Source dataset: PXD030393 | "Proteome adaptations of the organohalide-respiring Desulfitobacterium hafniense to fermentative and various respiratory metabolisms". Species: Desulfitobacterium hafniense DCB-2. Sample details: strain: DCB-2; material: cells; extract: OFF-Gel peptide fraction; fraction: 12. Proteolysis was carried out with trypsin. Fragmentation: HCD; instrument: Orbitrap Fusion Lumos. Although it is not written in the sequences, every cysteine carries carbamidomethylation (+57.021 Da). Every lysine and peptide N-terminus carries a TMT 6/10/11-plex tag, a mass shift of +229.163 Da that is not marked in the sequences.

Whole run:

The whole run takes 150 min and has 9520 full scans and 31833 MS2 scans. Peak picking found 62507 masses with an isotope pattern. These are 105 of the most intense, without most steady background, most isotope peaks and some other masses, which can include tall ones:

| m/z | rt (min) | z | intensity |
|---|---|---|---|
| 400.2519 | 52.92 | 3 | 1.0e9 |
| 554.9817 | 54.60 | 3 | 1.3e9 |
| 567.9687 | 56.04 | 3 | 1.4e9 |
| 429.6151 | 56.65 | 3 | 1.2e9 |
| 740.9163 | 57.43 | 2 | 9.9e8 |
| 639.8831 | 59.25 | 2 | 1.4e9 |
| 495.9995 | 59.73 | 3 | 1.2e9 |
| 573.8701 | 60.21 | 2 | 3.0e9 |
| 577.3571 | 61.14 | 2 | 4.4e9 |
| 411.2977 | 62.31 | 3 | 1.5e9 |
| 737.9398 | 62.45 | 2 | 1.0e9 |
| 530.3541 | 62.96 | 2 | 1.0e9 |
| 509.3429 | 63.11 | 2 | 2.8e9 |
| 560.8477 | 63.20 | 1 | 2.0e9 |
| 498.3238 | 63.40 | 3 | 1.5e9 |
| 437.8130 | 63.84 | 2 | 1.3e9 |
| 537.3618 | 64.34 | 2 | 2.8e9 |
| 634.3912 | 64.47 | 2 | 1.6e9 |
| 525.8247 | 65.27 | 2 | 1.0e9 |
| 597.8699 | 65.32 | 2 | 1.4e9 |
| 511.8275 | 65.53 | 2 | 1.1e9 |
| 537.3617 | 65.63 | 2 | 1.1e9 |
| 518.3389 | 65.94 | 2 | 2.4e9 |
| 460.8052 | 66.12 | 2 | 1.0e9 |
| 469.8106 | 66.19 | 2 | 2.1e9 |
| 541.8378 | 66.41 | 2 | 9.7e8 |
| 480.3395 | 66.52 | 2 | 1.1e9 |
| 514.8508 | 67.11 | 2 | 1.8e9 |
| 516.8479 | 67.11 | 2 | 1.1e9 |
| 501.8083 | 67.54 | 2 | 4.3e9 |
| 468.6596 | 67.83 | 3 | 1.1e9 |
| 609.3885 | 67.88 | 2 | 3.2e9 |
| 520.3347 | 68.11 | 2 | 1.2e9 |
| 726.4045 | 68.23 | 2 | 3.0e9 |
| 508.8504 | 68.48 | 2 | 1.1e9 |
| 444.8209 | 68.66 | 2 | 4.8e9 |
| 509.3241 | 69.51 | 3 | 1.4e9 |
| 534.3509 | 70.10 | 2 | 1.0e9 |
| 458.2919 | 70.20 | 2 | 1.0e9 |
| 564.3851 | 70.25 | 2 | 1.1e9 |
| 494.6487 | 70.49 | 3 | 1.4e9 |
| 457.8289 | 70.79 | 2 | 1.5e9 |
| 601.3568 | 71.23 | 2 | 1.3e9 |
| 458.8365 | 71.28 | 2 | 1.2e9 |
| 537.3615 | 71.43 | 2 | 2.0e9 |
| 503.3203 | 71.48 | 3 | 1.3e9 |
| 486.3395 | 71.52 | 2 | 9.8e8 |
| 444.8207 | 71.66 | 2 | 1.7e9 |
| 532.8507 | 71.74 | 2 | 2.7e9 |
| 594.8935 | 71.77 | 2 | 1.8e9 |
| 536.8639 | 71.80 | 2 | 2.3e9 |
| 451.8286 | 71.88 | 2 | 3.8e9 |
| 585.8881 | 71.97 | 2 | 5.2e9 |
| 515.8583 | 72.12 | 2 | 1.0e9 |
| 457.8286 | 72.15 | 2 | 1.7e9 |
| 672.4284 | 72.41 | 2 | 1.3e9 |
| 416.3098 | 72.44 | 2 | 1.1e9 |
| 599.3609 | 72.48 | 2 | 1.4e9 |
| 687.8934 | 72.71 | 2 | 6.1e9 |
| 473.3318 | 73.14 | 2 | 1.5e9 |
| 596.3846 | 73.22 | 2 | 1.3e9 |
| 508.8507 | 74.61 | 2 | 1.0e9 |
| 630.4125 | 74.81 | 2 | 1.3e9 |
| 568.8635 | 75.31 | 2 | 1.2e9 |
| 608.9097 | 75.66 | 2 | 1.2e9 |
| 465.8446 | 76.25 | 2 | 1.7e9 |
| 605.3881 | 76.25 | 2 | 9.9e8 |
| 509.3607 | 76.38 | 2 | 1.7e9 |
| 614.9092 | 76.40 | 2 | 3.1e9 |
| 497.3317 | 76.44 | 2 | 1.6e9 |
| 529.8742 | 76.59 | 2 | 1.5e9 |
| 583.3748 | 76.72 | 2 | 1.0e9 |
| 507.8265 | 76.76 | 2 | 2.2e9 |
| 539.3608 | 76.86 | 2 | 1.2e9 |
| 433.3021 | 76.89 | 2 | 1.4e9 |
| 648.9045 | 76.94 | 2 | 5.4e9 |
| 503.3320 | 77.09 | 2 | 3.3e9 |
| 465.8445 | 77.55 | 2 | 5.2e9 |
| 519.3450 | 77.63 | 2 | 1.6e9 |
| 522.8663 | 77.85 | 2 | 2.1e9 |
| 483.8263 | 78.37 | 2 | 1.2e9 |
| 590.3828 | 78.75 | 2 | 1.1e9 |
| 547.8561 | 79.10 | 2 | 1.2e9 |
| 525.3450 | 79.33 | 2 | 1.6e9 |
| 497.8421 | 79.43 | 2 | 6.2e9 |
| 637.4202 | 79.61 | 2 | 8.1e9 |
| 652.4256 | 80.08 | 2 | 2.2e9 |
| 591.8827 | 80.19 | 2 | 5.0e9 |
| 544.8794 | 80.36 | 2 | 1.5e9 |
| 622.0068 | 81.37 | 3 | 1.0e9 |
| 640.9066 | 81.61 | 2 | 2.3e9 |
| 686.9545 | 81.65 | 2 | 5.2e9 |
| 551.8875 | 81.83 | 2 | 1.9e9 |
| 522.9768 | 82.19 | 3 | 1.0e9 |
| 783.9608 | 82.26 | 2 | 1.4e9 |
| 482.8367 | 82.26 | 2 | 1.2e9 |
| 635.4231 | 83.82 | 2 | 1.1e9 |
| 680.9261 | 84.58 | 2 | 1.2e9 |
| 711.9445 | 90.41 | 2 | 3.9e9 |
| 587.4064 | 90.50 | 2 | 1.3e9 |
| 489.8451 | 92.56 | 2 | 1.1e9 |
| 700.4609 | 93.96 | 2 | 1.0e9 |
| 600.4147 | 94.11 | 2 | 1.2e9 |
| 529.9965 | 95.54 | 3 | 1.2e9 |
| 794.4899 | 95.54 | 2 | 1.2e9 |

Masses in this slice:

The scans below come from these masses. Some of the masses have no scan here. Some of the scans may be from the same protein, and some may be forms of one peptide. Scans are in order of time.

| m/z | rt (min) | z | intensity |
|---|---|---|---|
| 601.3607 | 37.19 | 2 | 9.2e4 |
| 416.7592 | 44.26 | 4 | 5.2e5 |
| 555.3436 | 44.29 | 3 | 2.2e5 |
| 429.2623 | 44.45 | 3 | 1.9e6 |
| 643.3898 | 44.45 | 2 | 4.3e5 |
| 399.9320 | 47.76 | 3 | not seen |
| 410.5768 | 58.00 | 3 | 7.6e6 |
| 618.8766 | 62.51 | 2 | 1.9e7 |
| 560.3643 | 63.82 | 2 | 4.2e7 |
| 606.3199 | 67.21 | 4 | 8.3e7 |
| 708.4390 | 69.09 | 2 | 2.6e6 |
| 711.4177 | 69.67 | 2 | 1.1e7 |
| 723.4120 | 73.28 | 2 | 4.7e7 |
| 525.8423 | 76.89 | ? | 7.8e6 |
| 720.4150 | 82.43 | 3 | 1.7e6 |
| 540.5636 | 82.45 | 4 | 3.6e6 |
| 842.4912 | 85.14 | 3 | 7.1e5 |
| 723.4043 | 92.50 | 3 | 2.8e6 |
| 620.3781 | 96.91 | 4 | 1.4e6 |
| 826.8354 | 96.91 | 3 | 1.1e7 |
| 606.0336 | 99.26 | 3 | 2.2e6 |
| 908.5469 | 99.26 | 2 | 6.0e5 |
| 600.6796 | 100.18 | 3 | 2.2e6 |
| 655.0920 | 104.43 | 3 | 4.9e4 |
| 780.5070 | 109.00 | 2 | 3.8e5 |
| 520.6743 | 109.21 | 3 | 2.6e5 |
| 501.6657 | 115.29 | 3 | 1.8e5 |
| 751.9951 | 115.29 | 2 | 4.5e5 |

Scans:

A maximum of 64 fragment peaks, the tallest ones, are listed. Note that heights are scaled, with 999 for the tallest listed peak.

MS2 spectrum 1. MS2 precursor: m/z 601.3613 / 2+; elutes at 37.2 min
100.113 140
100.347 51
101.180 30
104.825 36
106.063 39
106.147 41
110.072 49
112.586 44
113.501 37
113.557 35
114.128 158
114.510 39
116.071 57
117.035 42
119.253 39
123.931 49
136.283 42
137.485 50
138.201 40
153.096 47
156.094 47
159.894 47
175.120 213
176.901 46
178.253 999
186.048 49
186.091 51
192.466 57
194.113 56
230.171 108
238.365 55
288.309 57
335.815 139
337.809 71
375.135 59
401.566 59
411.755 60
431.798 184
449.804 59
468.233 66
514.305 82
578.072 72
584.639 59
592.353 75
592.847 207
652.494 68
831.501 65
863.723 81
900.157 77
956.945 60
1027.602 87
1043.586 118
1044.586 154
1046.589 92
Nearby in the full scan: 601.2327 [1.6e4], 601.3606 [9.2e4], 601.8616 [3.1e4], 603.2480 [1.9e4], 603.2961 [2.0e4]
Labelled peaks: -
Sequence: no confident match

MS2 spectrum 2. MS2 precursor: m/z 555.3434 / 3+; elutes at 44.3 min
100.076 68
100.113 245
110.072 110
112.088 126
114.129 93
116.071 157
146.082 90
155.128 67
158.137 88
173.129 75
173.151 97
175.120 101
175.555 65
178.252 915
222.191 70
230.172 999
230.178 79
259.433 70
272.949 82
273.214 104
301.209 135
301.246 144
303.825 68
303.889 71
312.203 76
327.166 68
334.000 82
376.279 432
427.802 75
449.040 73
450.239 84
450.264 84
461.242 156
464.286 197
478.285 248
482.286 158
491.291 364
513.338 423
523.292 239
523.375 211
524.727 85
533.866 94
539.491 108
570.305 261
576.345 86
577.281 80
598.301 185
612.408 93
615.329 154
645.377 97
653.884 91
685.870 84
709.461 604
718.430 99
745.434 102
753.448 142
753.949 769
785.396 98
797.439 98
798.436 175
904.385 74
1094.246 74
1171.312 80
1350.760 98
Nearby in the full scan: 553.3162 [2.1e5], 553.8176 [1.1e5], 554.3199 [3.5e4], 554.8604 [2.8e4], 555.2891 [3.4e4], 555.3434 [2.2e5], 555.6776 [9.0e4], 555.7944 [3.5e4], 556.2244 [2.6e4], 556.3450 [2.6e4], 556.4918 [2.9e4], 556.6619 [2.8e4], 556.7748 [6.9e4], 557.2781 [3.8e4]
Labelled peaks:
| m/z | ion |
|---|---|
| 376.28 | y1 |
| 513.34 | y2 |
| 612.41 | y3 |
| 709.46 | y4 |
| 533.87 | y5²⁺ |
| 301.21 | b1 |
| 461.24 | b2 |
| 598.30 | b3 |
| 478.29 | b4²⁺ |
| 576.35 | b6²⁺ |
| 273.21 | a1 |
| 570.31 | a3 |
| 110.07 | immonium H |
| 230.17 | cleaved tag |
Sequence: ACHKPVHK (secure)

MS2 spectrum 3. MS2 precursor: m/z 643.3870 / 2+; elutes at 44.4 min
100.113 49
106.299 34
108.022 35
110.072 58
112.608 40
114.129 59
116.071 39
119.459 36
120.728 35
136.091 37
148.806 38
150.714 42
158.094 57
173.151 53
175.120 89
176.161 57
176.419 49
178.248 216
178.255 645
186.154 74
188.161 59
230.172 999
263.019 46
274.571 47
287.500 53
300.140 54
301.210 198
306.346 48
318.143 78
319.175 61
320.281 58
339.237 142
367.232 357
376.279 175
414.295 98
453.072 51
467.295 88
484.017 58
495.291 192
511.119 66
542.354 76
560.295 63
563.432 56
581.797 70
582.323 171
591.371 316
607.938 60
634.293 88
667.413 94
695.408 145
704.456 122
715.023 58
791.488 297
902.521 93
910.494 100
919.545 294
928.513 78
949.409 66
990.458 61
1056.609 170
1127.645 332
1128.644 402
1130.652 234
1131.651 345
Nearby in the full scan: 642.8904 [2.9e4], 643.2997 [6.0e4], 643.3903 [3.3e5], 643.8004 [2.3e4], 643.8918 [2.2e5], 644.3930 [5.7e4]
Labelled peaks:
| m/z | ion |
|---|---|
| 376.28 | y1 |
| 591.37 | y3 |
| 704.46 | y4 |
| 791.49 | y5 |
| 919.55 | y6 |
| 367.23 | b1 |
| 495.29 | b2 |
| 582.32 | b3 |
| 695.41 | b4 |
| 910.49 | b6 |
| 902.52 | y6-NH3 |
| 339.24 | a1 |
| 467.30 | a2 |
| 667.41 | a4 |
| 110.07 | immonium H |
| 230.17 | cleaved tag |
Sequence: HQSISQK (probable)

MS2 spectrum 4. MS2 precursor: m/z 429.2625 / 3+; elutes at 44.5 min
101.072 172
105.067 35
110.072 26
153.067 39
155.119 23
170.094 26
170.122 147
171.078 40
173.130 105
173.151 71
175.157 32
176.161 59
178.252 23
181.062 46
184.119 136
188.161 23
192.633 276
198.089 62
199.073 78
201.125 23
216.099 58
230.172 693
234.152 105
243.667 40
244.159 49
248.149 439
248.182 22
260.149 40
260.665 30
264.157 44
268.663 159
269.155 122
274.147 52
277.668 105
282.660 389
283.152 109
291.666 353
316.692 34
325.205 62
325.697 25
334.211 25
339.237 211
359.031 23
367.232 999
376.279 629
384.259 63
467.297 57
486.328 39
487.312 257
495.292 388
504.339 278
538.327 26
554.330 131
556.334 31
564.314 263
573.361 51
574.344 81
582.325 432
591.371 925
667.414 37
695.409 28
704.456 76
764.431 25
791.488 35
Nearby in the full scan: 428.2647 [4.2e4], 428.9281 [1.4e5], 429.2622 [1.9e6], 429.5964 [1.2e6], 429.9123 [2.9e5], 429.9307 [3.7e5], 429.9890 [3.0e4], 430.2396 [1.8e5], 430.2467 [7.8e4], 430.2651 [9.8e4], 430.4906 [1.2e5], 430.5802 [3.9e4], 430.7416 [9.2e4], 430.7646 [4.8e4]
Same neutral mass as scan 3, in a different charge state and at about the same time. Shared peaks include that scan's b1, b2, b3, b4, y1, y3, y4 and y5.
Labelled peaks:
| m/z | ion |
|---|---|
| 376.28 | y1 |
| 504.34 | y2 |
| 591.37 | y3 |
| 704.46 | y4 |
| 791.49 | y5 |
| 367.23 | b1 |
| 184.12 | b1²⁺ |
| 495.29 | b2 |
| 248.15 | b2²⁺ |
| 582.33 | b3 |
| 291.67 | b3²⁺ |
| 695.41 | b4 |
| 486.33 | y2-H2O |
| 487.31 | y2-NH3 |
| 244.16 | y2-NH3²⁺ |
| 573.36 | y3-H2O |
| 574.34 | y3-NH3 |
| 564.31 | b3-H2O |
| 282.66 | b3-H2O²⁺ |
| 283.15 | b3-NH3²⁺ |
| 764.43 | b5-H2O |
| 339.24 | a1 |
| 467.30 | a2 |
| 554.33 | a3 |
| 667.41 | a4 |
| 173.13 | int SI-CO |
| 198.09 | int QS-H2O |
| 201.13 | int SI |
| 216.10 | int QS |
| 101.07 | immonium Q |
| 110.07 | immonium H |
| 230.17 | cleaved tag |
Sequence: HQSISQK (secure)

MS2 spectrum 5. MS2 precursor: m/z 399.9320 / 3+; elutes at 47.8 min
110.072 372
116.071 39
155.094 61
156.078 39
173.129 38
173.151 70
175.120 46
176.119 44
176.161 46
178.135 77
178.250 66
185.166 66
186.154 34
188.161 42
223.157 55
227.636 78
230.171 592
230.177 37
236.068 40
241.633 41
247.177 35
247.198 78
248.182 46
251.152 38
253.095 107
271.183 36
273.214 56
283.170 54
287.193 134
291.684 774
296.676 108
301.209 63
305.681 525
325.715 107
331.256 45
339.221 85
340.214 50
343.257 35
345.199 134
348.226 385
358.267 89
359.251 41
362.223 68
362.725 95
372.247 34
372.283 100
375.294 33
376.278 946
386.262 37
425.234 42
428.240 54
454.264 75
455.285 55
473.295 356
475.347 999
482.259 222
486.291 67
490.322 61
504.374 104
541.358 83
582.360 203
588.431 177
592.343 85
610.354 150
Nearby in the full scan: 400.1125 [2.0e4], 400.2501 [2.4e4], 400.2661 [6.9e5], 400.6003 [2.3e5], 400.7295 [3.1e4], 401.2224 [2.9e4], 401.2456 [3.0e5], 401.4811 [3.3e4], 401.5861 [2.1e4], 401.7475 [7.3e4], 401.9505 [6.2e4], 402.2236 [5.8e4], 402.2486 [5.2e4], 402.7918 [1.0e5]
Labelled peaks:
| m/z | ion |
|---|---|
| 376.28 | y1 |
| 475.35 | y2 |
| 588.43 | y3 |
| 301.21 | b1 |
| 372.25 | b2 |
| 610.35 | b4 |
| 305.68 | b4²⁺ |
| 362.22 | b5²⁺ |
| 358.27 | y1-H2O |
| 359.25 | y1-NH3 |
| 592.34 | b4-H2O |
| 296.68 | b4-H2O²⁺ |
| 273.21 | a1 |
| 582.36 | a4 |
| 110.07 | immonium H |
| 230.17 | cleaved tag |
Sequence: AAHTIVK (favoured); or AATHIVK (outside chance)
Two adjacent residues could be the other way round.

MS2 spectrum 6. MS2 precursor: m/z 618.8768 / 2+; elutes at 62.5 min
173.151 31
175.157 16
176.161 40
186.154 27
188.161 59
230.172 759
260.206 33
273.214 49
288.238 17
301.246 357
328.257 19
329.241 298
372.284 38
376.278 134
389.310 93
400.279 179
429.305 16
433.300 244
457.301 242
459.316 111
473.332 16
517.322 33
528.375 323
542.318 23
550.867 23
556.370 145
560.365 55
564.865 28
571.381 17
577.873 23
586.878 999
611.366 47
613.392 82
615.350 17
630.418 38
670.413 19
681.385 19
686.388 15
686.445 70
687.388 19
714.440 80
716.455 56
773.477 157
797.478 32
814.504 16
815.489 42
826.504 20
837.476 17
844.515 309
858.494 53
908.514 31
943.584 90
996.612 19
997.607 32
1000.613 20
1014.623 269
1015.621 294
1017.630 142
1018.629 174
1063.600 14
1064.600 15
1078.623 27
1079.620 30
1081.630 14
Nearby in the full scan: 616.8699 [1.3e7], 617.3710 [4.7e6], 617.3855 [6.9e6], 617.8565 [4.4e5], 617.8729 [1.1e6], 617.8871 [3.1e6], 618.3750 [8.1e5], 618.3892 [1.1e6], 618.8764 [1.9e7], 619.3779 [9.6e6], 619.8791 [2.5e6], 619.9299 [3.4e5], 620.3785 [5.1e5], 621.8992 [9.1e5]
Labelled peaks:
| m/z | ion |
|---|---|
| 376.28 | y1 |
| 681.39 | y4 |
| 837.48 | y6 |
| 908.51 | y7 |
| 329.24 | b1 |
| 400.28 | b2 |
| 457.30 | b3 |
| 556.37 | b4 |
| 613.39 | b5 |
| 714.44 | b6 |
| 459.32 | y2-CH4SO |
| 560.37 | y3-CH4SO |
| 716.46 | y5-CH4SO |
| 773.48 | y6-CH4SO |
| 844.52 | y7-CH4SO |
| 797.48 | b7-CH4SO |
| 301.25 | a1 |
| 372.28 | a2 |
| 429.31 | a3 |
| 528.38 | a4 |
| 686.45 | a6 |
| 586.88 | p-CH4SO²⁺ |
| 230.17 | cleaved tag |
Sequence: VAGVGTM(ox)K (secure)

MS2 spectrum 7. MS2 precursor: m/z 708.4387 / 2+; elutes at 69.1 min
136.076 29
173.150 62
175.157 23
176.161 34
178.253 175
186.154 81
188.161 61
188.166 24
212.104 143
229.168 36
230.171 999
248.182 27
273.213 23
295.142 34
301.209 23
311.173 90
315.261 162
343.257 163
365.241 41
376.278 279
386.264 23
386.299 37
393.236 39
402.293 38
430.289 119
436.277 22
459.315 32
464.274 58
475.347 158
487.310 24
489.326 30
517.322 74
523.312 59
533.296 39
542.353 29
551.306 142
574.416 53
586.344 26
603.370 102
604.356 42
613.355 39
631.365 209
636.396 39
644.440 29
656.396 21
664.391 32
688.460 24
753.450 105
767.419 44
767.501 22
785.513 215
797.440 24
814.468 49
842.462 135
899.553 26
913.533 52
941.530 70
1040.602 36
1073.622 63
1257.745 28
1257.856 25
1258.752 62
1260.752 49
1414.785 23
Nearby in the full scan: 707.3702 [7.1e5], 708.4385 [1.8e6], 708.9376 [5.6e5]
Labelled peaks:
| m/z | ion |
|---|---|
| 376.28 | y1 |
| 475.35 | y2 |
| 574.42 | y3 |
| 688.46 | y4 |
| 785.51 | y5 |
| 899.55 | y6 |
| 1073.62 | y8 |
| 343.26 | b1 |
| 430.29 | b2 |
| 517.32 | b3 |
| 631.37 | b4 |
| 842.46 | b6 |
| 941.53 | b7 |
| 1040.60 | b8 |
| 613.36 | b4-H2O |
| 315.26 | a1 |
| 402.29 | a2 |
| 489.33 | a3 |
| 603.37 | a4 |
| 814.47 | a6 |
| 913.53 | a7 |
| 311.17 | int PNV |
| 230.17 | cleaved tag |
Sequence: ISSNPNVVK (secure)

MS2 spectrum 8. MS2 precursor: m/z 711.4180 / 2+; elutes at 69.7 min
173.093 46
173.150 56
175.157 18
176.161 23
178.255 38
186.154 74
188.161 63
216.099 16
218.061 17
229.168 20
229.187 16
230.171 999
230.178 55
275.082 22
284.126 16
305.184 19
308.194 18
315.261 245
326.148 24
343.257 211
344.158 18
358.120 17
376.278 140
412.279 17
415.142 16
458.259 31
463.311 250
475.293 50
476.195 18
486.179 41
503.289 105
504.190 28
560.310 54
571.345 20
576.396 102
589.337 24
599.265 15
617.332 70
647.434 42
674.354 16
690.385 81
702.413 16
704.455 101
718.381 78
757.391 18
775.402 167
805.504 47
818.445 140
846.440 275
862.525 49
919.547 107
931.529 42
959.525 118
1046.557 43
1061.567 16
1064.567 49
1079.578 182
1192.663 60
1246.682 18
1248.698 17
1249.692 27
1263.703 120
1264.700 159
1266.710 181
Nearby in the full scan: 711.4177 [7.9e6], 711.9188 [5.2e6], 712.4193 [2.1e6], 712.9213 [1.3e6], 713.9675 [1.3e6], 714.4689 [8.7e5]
Labelled peaks:
| m/z | ion |
|---|---|
| 376.28 | y1 |
| 463.31 | y2 |
| 576.40 | y3 |
| 647.43 | y4 |
| 704.46 | y5 |
| 805.50 | y6 |
| 862.53 | y7 |
| 919.55 | y8 |
| 1079.58 | y9 |
| 343.26 | b1 |
| 503.29 | b2 |
| 560.31 | b3 |
| 617.33 | b4 |
| 718.38 | b5 |
| 775.40 | b6 |
| 846.44 | b7 |
| 959.53 | b8 |
| 1046.56 | b9 |
| 1061.57 | y9-H2O |
| 757.39 | b6-H2O |
| 315.26 | a1 |
| 475.29 | a2 |
| 589.34 | a4 |
| 690.39 | a5 |
| 818.45 | a7 |
| 931.53 | a8 |
| 702.41 | p-H2O²⁺ |
| 216.10 | int GGT |
| 218.06 | int CG |
| 275.08 | int CGG |
| 230.17 | cleaved tag |
Sequence: ICGGTGAISK (secure)

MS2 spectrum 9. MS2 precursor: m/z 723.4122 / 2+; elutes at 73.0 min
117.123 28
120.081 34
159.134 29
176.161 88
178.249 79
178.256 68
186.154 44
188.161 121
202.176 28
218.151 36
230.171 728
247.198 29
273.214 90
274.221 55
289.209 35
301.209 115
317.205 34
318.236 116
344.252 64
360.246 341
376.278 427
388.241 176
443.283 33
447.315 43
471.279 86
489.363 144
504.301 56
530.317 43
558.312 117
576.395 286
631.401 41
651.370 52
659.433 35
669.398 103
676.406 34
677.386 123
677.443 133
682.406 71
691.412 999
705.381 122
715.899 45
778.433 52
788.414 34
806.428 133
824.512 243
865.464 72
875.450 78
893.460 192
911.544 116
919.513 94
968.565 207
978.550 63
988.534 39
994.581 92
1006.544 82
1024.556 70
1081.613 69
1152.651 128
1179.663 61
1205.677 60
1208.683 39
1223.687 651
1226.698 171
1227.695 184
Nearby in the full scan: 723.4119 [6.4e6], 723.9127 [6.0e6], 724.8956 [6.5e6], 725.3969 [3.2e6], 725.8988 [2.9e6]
Labelled peaks: -
Sequence: no reliable match

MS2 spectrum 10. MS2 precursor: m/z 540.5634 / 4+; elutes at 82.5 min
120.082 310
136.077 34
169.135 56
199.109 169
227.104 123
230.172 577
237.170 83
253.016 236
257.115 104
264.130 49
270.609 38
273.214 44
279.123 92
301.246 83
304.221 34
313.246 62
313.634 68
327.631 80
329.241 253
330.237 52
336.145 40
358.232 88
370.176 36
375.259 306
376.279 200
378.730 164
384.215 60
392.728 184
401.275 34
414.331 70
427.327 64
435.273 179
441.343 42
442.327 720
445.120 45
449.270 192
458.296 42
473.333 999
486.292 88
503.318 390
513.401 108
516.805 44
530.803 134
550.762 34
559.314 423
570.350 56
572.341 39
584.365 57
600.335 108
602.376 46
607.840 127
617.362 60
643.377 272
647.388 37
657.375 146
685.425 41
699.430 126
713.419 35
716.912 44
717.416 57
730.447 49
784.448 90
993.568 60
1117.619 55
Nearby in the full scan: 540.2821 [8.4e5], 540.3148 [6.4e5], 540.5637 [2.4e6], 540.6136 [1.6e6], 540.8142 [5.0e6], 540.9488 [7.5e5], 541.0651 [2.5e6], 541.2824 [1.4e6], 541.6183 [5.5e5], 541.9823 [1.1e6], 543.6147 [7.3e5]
Labelled peaks:
| m/z | ion |
|---|---|
| 376.28 | y1 |
| 473.33 | y2 |
| 237.17 | y2²⁺ |
| 602.38 | y3 |
| 699.43 | y4 |
| 647.39 | b3 |
| 784.45 | b4 |
| 392.73 | b4²⁺ |
| 449.27 | b5²⁺ |
| 530.80 | b6²⁺ |
| 1117.62 | b7 |
| 559.31 | b7²⁺ |
| 607.84 | b8²⁺ |
| 657.38 | b9²⁺ |
| 584.37 | y3-H2O |
| 384.22 | b4-NH3²⁺ |
| 120.08 | immonium F |
| 136.08 | immonium Y |
| 230.17 | cleaved tag |
Sequence: RFNHLYGPVFPEPK (secure)

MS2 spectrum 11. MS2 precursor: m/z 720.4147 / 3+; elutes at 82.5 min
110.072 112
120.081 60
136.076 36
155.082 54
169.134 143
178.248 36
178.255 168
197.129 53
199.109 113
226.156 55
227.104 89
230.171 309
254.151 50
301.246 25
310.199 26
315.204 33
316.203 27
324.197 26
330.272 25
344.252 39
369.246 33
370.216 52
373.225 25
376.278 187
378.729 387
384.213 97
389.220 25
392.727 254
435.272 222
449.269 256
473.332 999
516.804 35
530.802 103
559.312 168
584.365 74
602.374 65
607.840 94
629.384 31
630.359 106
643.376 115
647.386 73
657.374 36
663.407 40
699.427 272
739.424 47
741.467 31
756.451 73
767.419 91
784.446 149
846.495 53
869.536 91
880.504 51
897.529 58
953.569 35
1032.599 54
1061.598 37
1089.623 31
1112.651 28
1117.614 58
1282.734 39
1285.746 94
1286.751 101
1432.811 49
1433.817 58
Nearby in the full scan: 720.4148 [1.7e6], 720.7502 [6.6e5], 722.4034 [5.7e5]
The same neutral mass as scan 10, in a different charge state and at about the same time. The peaks in common include that scan's b7, b7²⁺, b8²⁺, b9²⁺, y1, y2, y3 and y4.
Labelled peaks:
| m/z | ion |
|---|---|
| 376.28 | y1 |
| 473.33 | y2 |
| 602.37 | y3 |
| 699.43 | y4 |
| 846.50 | y5 |
| 647.39 | b3 |
| 324.20 | b3²⁺ |
| 784.45 | b4 |
| 392.73 | b4²⁺ |
| 897.53 | b5 |
| 449.27 | b5²⁺ |
| 530.80 | b6²⁺ |
| 1117.61 | b7 |
| 559.31 | b7²⁺ |
| 607.84 | b8²⁺ |
| 657.37 | b9²⁺ |
| 584.37 | y3-H2O |
| 630.36 | b3-NH3 |
| 767.42 | b4-NH3 |
| 384.21 | b4-NH3²⁺ |
| 880.50 | b5-NH3 |
| 756.45 | a4 |
| 869.54 | a5 |
| 1089.62 | a7 |
| 155.08 | int GP |
| 169.13 | int PV-CO |
| 197.13 | int PV |
| 199.11 | int PE-CO |
| 227.10 | int PE |
| 254.15 | int GPV |
| 110.07 | immonium H |
| 120.08 | immonium F |
| 136.08 | immonium Y |
| 230.17 | cleaved tag |
Sequence: RFNHLYGPVFPEPK (secure)

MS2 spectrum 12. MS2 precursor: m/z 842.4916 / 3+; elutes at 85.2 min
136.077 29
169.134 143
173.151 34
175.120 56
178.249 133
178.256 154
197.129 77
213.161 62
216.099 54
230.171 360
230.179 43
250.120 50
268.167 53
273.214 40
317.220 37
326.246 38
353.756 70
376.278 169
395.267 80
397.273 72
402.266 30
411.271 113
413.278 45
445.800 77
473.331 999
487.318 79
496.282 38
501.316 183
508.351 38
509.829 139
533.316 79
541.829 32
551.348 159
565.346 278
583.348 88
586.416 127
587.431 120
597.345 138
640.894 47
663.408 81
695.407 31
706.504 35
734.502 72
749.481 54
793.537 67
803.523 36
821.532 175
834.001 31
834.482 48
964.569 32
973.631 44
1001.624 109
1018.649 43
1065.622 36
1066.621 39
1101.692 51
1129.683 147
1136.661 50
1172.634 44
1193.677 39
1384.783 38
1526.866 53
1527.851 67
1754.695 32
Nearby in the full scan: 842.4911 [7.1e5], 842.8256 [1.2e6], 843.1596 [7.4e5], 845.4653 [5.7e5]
Labelled peaks:
| m/z | ion |
|---|---|
| 376.28 | y1 |
| 473.33 | y2 |
| 586.42 | y3 |
| 749.48 | y4 |
| 964.57 | y6 |
| 1136.66 | y8 |
| 587.43 | b1 |
| 734.50 | b2 |
| 821.53 | b3 |
| 411.27 | b3²⁺ |
| 1065.62 | b5 |
| 533.32 | b5²⁺ |
| 1193.68 | b6 |
| 597.35 | b6²⁺ |
| 695.41 | b8²⁺ |
| 803.52 | b3-H2O |
| 402.27 | b3-H2O²⁺ |
| 1001.62 | b5-CH4SO |
| 1129.68 | b6-CH4SO |
| 706.50 | a2 |
| 793.54 | a3 |
| 169.13 | int PV-CO |
| 197.13 | int PV |
| 216.10 | int TN |
| 268.17 | int PVA |
| 136.08 | immonium Y |
| 230.17 | cleaved tag |
| 1066.62 | b5 isotope |
Sequence: KFSPM(ox)QPVATTNYLPK (secure)

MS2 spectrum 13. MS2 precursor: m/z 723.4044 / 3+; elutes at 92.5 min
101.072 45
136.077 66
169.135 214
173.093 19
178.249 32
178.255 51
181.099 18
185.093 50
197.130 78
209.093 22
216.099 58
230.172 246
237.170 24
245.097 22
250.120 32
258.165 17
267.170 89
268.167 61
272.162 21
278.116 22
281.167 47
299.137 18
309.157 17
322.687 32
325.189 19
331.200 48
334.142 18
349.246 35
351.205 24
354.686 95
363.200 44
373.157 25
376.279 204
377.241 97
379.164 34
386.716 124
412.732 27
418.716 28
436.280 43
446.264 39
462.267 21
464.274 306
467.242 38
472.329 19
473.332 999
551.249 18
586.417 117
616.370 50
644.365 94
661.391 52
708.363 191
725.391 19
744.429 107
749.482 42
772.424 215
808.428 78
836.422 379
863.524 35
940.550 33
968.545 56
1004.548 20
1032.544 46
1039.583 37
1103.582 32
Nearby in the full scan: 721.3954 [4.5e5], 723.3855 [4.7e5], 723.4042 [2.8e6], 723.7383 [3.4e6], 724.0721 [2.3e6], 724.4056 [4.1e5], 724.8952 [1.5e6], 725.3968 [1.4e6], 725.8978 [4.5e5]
Relative to scan 12, the neutral mass is about 357.26 Da lighter. The peaks in common include scan 12's y1, y2, y3 and y4. Shifted by that mass: scan 12's b2 to 377.24 (b1 here), b3 to 464.27 (b2 here), b5 to 708.36 (b4 here), b6 to 836.42 (b5 here).
Labelled peaks:
| m/z | ion |
|---|---|
| 376.28 | y1 |
| 473.33 | y2 |
| 237.17 | y2²⁺ |
| 586.42 | y3 |
| 749.48 | y4 |
| 863.52 | y5 |
| 377.24 | b1 |
| 464.27 | b2 |
| 708.36 | b4 |
| 836.42 | b5 |
| 1032.54 | b7 |
| 1103.58 | b8 |
| 446.26 | b2-H2O |
| 644.37 | b4-CH4SO |
| 772.42 | b5-CH4SO |
| 968.55 | b7-CH4SO |
| 1039.58 | b8-CH4SO |
| 349.25 | a1 |
| 436.28 | a2 |
| 808.43 | a5 |
| 1004.55 | a7 |
| 169.14 | int PV-CO |
| 173.09 | int AT |
| 185.09 | int SP |
| 197.13 | int PV |
| 216.10 | int TN |
| 245.10 | int PM(ox) |
| 250.12 | int NY-CO |
| 268.17 | int PVA |
| 272.16 | int VAT |
| 278.12 | int NY |
| 325.19 | int QPV |
| 373.16 | int PM(ox)Q |
| 379.16 | int TNY |
| 101.07 | immonium Q |
| 136.08 | immonium Y |
| 230.17 | cleaved tag |
Sequence: FSPM(ox)QPVATTNYLPK (secure)

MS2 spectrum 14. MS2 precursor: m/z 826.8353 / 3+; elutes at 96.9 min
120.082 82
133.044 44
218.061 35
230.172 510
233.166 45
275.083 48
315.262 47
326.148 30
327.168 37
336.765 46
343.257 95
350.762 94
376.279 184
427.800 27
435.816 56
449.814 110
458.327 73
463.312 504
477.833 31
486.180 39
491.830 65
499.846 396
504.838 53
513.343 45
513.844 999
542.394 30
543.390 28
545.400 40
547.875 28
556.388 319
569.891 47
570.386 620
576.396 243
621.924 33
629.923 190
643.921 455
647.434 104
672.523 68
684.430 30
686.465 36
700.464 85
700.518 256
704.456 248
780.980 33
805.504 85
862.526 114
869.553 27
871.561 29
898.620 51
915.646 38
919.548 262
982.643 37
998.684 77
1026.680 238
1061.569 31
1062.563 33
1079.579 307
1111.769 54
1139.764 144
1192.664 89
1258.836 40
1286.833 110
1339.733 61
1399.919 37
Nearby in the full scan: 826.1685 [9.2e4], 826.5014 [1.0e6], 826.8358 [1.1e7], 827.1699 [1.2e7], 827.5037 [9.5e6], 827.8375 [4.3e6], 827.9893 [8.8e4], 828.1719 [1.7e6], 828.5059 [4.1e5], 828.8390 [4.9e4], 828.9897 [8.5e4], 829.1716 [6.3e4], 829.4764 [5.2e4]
Against scan 8, the neutral mass is about 1056.66 Da heavier. Shared peaks include scan 8's y2, y3, y4, y5, y6, y7, y8 and y9.
Labelled peaks:
| m/z | ion |
|---|---|
| 376.28 | y1 |
| 463.31 | y2 |
| 576.40 | y3 |
| 647.43 | y4 |
| 704.46 | y5 |
| 805.50 | y6 |
| 862.53 | y7 |
| 919.55 | y8 |
| 1079.58 | y9 |
| 1192.66 | y10 |
| 1339.73 | y11 |
| 343.26 | b1 |
| 700.52 | b2 |
| 350.76 | b2²⁺ |
| 898.62 | b4 |
| 449.81 | b4²⁺ |
| 1026.68 | b5 |
| 513.84 | b5²⁺ |
| 1139.76 | b6 |
| 570.39 | b6²⁺ |
| 1286.83 | b7 |
| 643.92 | b7²⁺ |
| 1399.92 | b8 |
| 700.46 | b8²⁺ |
| 1061.57 | y9-H2O |
| 1062.56 | y9-NH3 |
| 504.84 | b5-H2O²⁺ |
| 315.26 | a1 |
| 672.52 | a2 |
| 998.68 | a5 |
| 1111.77 | a6 |
| 1258.84 | a7 |
| 218.06 | int CG |
| 275.08 | int CGG |
| 327.17 | int PTQ |
| 684.43 | int KPTQ |
| 120.08 | immonium F |
| 133.04 | immonium C(cam) |
| 230.17 | cleaved tag |
Sequence: LKPTQIFICGGTGAISK (secure)

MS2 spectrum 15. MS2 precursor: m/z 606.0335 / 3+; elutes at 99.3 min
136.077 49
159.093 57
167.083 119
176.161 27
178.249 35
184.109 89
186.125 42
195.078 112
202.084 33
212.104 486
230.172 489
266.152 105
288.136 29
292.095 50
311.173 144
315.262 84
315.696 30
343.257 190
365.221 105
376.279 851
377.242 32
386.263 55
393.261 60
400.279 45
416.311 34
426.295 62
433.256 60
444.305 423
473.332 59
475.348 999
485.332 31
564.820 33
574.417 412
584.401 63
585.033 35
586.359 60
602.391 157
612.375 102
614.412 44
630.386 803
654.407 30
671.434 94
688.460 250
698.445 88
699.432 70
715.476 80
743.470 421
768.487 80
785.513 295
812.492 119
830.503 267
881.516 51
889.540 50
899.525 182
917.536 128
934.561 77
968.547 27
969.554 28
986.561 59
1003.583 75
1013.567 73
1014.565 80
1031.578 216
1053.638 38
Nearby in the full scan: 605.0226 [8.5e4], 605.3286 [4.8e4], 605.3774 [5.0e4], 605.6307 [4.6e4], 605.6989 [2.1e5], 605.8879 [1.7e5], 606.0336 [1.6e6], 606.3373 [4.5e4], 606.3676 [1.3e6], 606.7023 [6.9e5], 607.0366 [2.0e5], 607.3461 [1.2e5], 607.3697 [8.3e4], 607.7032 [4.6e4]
Compared with scan 7, this peptide measures about 400.22 Da heavier. The peaks in common include that scan's b1, y1, y2, y3, y4 and y5. Shifted by that mass: that scan's b2 to 830.50 (b5 here), b3 to 917.54 (b6 here), b4 to 1031.58 (b7 here).
Labelled peaks:
| m/z | ion |
|---|---|
| 376.28 | y1 |
| 475.35 | y2 |
| 574.42 | y3 |
| 688.46 | y4 |
| 785.51 | y5 |
| 393.26 | y5²⁺ |
| 343.26 | b1 |
| 444.31 | b2 |
| 630.39 | b3 |
| 743.47 | b4 |
| 830.50 | b5 |
| 917.54 | b6 |
| 1031.58 | b7 |
| 671.43 | y4-NH3 |
| 768.49 | y5-NH3 |
| 426.30 | b2-H2O |
| 612.38 | b3-H2O |
| 812.49 | b5-H2O |
| 899.53 | b6-H2O |
| 1013.57 | b7-H2O |
| 315.26 | a1 |
| 416.31 | a2 |
| 602.39 | a3 |
| 715.48 | a4 |
| 889.54 | a6 |
| 1003.58 | a7 |
| 184.11 | int NP-CO |
| 202.08 | int SN |
| 212.10 | int NP |
| 288.14 | int TW |
| 311.17 | int PNV |
| 159.09 | immonium W |
| 230.17 | cleaved tag |
| 1014.57 | b7-H2O isotope |
Sequence: LTWISSNPNVVK (secure)

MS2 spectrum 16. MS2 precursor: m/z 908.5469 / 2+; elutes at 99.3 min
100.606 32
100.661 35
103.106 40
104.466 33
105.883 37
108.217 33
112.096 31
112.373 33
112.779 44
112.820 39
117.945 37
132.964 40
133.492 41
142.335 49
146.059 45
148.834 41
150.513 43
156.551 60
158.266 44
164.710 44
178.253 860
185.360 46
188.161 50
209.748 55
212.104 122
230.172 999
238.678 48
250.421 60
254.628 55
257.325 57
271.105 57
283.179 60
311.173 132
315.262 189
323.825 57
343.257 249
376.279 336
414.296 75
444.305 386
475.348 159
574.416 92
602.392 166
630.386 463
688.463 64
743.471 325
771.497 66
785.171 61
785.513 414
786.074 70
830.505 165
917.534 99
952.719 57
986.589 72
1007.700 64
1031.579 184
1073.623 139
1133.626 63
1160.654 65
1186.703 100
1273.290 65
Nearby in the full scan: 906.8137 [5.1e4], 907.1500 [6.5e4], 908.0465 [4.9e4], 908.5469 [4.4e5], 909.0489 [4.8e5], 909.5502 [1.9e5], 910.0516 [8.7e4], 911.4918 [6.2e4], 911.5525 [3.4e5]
The same neutral mass as scan 15, in a different charge state and at about the same time. Recurring here: that scan's b5, b6, b7, y1, y2, y3, y4 and y5.
Labelled peaks:
| m/z | ion |
|---|---|
| 376.28 | y1 |
| 475.35 | y2 |
| 574.42 | y3 |
| 688.46 | y4 |
| 785.51 | y5 |
| 986.59 | y7 |
| 1073.62 | y8 |
| 1186.70 | y9 |
| 343.26 | b1 |
| 444.31 | b2 |
| 630.39 | b3 |
| 743.47 | b4 |
| 830.51 | b5 |
| 917.53 | b6 |
| 1031.58 | b7 |
| 315.26 | a1 |
| 602.39 | a3 |
| 212.10 | int NP |
| 311.17 | int PNV |
| 230.17 | cleaved tag |
Sequence: LTWISSNPNVVK (secure)

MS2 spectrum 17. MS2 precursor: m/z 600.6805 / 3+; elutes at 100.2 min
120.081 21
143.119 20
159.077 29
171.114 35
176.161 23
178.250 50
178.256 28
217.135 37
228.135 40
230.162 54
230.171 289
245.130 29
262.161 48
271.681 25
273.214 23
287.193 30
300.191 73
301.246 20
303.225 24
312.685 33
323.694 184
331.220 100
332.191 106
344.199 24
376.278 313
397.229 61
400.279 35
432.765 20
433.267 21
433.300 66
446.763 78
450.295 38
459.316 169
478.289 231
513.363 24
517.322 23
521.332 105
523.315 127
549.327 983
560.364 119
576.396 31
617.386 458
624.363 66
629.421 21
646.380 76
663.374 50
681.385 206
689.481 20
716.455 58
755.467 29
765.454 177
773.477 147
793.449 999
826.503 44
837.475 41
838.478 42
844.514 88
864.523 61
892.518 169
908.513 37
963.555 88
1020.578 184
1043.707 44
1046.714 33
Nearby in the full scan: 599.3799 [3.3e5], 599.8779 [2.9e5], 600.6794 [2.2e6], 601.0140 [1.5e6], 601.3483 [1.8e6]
Compared with scan 6, this peptide measures about 563.28 Da heavier. Shared peaks include scan 6's y1, y4, y6 and y7. Shifted by that mass: that scan's b1 to 892.52 (b6 here), b2 to 963.56 (b7 here), b3 to 1020.58 (b8 here).
Labelled peaks:
| m/z | ion |
|---|---|
| 376.28 | y1 |
| 523.32 | y2 |
| 262.16 | y2²⁺ |
| 624.36 | y3 |
| 312.69 | y3²⁺ |
| 681.39 | y4 |
| 837.48 | y6 |
| 908.51 | y7 |
| 331.22 | b1 |
| 478.29 | b2 |
| 549.33 | b3 |
| 646.38 | b4 |
| 793.45 | b5 |
| 892.52 | b6 |
| 963.56 | b7 |
| 1020.58 | b8 |
| 459.32 | y2-CH4SO |
| 230.16 | y2-CH4SO²⁺ |
| 560.36 | y3-CH4SO |
| 617.39 | y4-CH4SO |
| 663.37 | y4-H2O |
| 332.19 | y4-H2O²⁺ |
| 716.46 | y5-CH4SO |
| 773.48 | y6-CH4SO |
| 844.51 | y7-CH4SO |
| 303.23 | a1 |
| 450.30 | a2 |
| 521.33 | a3 |
| 765.45 | a5 |
| 864.52 | a6 |
| 143.12 | int VA-CO |
| 159.08 | int GT |
| 171.11 | int VA |
| 217.14 | int PF-CO |
| 228.14 | int VAG |
| 245.13 | int PF |
| 344.20 | int PFV |
| 120.08 | immonium F |
| 230.17 | cleaved tag |
| 838.48 | y6 isotope |
Sequence: TFAPFVAGVGTM(ox)K (secure)

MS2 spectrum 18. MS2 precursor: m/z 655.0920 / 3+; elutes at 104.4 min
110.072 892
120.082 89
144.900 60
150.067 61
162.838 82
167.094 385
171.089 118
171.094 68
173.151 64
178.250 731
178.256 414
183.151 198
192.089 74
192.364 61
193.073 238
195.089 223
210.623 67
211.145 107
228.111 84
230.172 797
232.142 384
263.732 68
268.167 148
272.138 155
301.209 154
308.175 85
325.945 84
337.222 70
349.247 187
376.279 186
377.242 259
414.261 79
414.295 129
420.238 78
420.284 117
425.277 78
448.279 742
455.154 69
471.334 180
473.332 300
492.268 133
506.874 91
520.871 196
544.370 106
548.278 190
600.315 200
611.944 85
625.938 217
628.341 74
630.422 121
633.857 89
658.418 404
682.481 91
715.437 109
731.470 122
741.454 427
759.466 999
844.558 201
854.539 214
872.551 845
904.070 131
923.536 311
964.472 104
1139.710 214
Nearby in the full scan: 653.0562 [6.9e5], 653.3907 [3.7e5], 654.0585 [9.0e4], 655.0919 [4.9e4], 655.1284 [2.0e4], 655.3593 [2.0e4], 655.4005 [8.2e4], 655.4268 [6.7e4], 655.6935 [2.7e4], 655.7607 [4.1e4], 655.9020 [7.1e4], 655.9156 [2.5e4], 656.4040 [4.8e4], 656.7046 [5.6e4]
Labelled peaks:
| m/z | ion |
|---|---|
| 232.14 | y2 |
| 600.32 | y6 |
| 923.54 | y9 |
| 301.21 | b1 |
| 414.30 | b2 |
| 471.33 | b5²⁺ |
| 520.87 | b6²⁺ |
| 625.94 | b8²⁺ |
| 682.48 | b9²⁺ |
| 230.17 | cleaved tag |
Sequence: ALIGKVPLLPGVDGR (probable)

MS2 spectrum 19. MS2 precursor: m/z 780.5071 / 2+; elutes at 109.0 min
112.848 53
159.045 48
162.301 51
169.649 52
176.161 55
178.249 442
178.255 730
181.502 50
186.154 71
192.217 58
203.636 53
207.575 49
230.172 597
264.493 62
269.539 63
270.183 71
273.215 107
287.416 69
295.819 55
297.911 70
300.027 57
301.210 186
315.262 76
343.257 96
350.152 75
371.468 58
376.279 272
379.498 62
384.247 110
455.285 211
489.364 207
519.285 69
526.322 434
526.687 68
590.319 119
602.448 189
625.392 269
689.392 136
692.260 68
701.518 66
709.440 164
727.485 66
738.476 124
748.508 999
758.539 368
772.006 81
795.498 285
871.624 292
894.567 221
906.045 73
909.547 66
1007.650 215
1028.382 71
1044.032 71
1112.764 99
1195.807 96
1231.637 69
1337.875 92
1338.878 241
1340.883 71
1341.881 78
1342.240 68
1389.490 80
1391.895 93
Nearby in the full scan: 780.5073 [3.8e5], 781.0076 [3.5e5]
Labelled peaks:
| m/z | ion |
|---|---|
| 376.28 | y1 |
| 489.36 | y2 |
| 602.45 | y3 |
| 701.52 | y4 |
| 758.54 | y5 |
| 871.62 | y6 |
| 1112.76 | y9 |
| 301.21 | b1 |
| 519.29 | b3 |
| 590.32 | b4 |
| 689.39 | b5 |
| 1195.81 | y10-CH4SO |
| 384.25 | b2-CH4SO |
| 455.29 | b3-CH4SO |
| 526.32 | b4-CH4SO |
| 625.39 | b5-CH4SO |
| 738.48 | b6-CH4SO |
| 795.50 | b7-CH4SO |
| 894.57 | b8-CH4SO |
| 1007.65 | b9-CH4SO |
| 273.22 | a1 |
| 748.51 | p-CH4SO²⁺ |
| 270.18 | int VLG |
| 230.17 | cleaved tag |
Sequence: AM(ox)AAVLGVILK (secure)

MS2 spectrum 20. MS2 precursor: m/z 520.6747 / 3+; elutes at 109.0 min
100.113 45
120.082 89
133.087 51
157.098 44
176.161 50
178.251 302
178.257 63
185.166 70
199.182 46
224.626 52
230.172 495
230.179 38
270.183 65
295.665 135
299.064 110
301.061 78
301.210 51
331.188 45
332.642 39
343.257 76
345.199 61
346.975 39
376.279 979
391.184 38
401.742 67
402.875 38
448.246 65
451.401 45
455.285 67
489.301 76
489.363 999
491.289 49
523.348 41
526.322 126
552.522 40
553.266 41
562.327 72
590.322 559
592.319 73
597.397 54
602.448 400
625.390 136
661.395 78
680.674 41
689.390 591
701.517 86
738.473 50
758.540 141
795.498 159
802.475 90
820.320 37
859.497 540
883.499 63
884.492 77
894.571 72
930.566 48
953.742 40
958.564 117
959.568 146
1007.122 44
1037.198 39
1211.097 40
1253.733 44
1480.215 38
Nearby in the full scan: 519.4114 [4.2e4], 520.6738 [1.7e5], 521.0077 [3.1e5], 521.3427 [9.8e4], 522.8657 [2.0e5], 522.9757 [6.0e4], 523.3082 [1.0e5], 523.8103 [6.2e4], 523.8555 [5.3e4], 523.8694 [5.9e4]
The same neutral mass as scan 19, in a different charge state and at about the same time. Shared peaks include that scan's b1, b4, b5, y1, y2, y3, y4 and y5.
Labelled peaks:
| m/z | ion |
|---|---|
| 376.28 | y1 |
| 489.36 | y2 |
| 602.45 | y3 |
| 701.52 | y4 |
| 758.54 | y5 |
| 301.21 | b1 |
| 448.25 | b2 |
| 590.32 | b4 |
| 689.39 | b5 |
| 802.48 | b6 |
| 859.50 | b7 |
| 958.56 | b8 |
| 455.29 | b3-CH4SO |
| 526.32 | b4-CH4SO |
| 625.39 | b5-CH4SO |
| 738.47 | b6-CH4SO |
| 795.50 | b7-CH4SO |
| 894.57 | b8-CH4SO |
| 491.29 | a3 |
| 562.33 | a4 |
| 661.40 | a5 |
| 930.57 | a8 |
| 157.10 | int GV |
| 270.18 | int VLG |
| 230.17 | cleaved tag |
Sequence: AM(ox)AAVLGVILK (secure)

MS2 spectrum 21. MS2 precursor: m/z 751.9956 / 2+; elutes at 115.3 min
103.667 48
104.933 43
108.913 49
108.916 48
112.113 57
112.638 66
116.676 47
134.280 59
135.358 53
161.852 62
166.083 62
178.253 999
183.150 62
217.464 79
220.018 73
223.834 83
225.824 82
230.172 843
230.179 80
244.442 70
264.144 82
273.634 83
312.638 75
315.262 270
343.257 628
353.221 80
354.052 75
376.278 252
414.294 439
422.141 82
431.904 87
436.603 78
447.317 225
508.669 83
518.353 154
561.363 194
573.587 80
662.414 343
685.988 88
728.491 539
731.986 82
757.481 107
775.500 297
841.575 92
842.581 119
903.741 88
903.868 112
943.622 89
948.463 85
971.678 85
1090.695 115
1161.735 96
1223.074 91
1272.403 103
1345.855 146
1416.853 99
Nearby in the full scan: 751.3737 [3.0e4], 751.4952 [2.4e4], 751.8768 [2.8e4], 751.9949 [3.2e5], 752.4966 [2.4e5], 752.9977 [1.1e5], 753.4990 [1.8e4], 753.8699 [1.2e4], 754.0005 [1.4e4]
Labelled peaks:
| m/z | ion |
|---|---|
| 376.28 | y1 |
| 447.32 | y2 |
| 518.35 | y3 |
| 728.49 | y5 |
| 841.58 | y6 |
| 343.26 | b1 |
| 414.29 | b2 |
| 561.36 | b3 |
| 662.41 | b4 |
| 775.50 | b5 |
| 757.48 | b5-H2O |
| 315.26 | a1 |
| 353.22 | int PLAA |
| 230.17 | cleaved tag |
Sequence: IAFTLPLAAK (secure)

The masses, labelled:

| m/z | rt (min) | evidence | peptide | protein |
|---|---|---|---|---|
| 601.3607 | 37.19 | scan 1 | no label | - |
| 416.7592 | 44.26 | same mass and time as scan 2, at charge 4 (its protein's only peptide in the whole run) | ACHKPVHK | Spermatogenesis-associated protein 20-like TRX domain-containing protein (B8G2K3) (rests on one peptide) |
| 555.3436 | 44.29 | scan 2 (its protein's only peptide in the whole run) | ACHKPVHK | Spermatogenesis-associated protein 20-like TRX domain-containing protein (B8G2K3) (rests on one peptide) |
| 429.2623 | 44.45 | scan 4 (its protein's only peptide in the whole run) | HQSISQK | UPF0122 protein Dhaf_3762 (B8FRL8) (rests on one peptide) |
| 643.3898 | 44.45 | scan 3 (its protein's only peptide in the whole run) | HQSISQK | UPF0122 protein Dhaf_3762 (B8FRL8) (rests on one peptide) |
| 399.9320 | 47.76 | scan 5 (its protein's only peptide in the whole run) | AAHTIVK (uncertain) | FMN-binding domain protein (B8FVZ5), if the peptide is right (rests on one peptide) |
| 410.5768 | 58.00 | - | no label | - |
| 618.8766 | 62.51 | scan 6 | VAGVGTM(ox)K | SNARE associated Golgi protein (B8G0Z4) |
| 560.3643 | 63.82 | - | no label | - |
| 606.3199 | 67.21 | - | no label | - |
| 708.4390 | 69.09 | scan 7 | ISSNPNVVK | Ig domain protein group 2 domain protein (B8FWI0) |
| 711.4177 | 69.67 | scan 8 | ICGGTGAISK | Ig domain protein group 2 domain protein (B8FWI0) |
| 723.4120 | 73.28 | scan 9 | no label | - |
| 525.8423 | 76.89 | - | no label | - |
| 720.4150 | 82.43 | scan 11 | RFNHLYGPVFPEPK | Tryptophan--tRNA ligase (B8FPL2) |
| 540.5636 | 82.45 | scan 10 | RFNHLYGPVFPEPK | Tryptophan--tRNA ligase (B8FPL2) |
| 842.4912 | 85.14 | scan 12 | KFSPM(ox)QPVATTNYLPK | 4Fe-4S ferredoxin iron-sulfur binding domain protein (B8FS20) |
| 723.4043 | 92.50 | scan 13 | FSPM(ox)QPVATTNYLPK | 4Fe-4S ferredoxin iron-sulfur binding domain protein (B8FS20) |
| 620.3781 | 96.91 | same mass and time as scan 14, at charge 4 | LKPTQIFICGGTGAISK | Ig domain protein group 2 domain protein (B8FWI0) |
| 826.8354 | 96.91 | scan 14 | LKPTQIFICGGTGAISK | Ig domain protein group 2 domain protein (B8FWI0) |
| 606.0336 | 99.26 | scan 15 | LTWISSNPNVVK | Ig domain protein group 2 domain protein (B8FWI0) |
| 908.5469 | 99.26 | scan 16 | LTWISSNPNVVK | Ig domain protein group 2 domain protein (B8FWI0) |
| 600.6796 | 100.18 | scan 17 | TFAPFVAGVGTM(ox)K | SNARE associated Golgi protein (B8G0Z4) |
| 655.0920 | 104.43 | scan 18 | ALIGKVPLLPGVDGR | Tryptophan--tRNA ligase (B8FPL2) |
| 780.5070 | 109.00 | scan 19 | AM(ox)AAVLGVILK | 4Fe-4S ferredoxin iron-sulfur binding domain protein (B8FS20) |
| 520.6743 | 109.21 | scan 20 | AM(ox)AAVLGVILK | 4Fe-4S ferredoxin iron-sulfur binding domain protein (B8FS20) |
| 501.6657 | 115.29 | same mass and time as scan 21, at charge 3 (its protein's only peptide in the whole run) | IAFTLPLAAK | Stage 0 sporulation protein A homolog (B8FP92) (rests on one peptide) |
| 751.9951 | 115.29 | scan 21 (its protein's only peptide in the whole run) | IAFTLPLAAK | Stage 0 sporulation protein A homolog (B8FP92) (rests on one peptide) |

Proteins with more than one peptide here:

- Scans 6 and 17: 2 peptides of SNARE associated Golgi protein (Dhaf_1150, B8G0Z4). These scans cover residues 137-149 of its 224 residues.
- Scans 7, 8, 14, 15 and 16: 4 peptides of Ig domain protein group 2 domain protein (Dhaf_4476, B8FWI0). These scans cover residues 65-76 and 347-363 of its 570 residues.
- Scans 10, 11 and 18: 2 peptides of Tryptophan--tRNA ligase (Dhaf_3426, B8FPL2). These scans cover residues 167-195 of its 326 residues.
- Scans 12, 13, 19 and 20: 3 peptides of 4Fe-4S ferredoxin iron-sulfur binding domain protein (Dhaf_2122, B8FS20). These scans cover residues 274-289 and 387-397 of its 421 residues.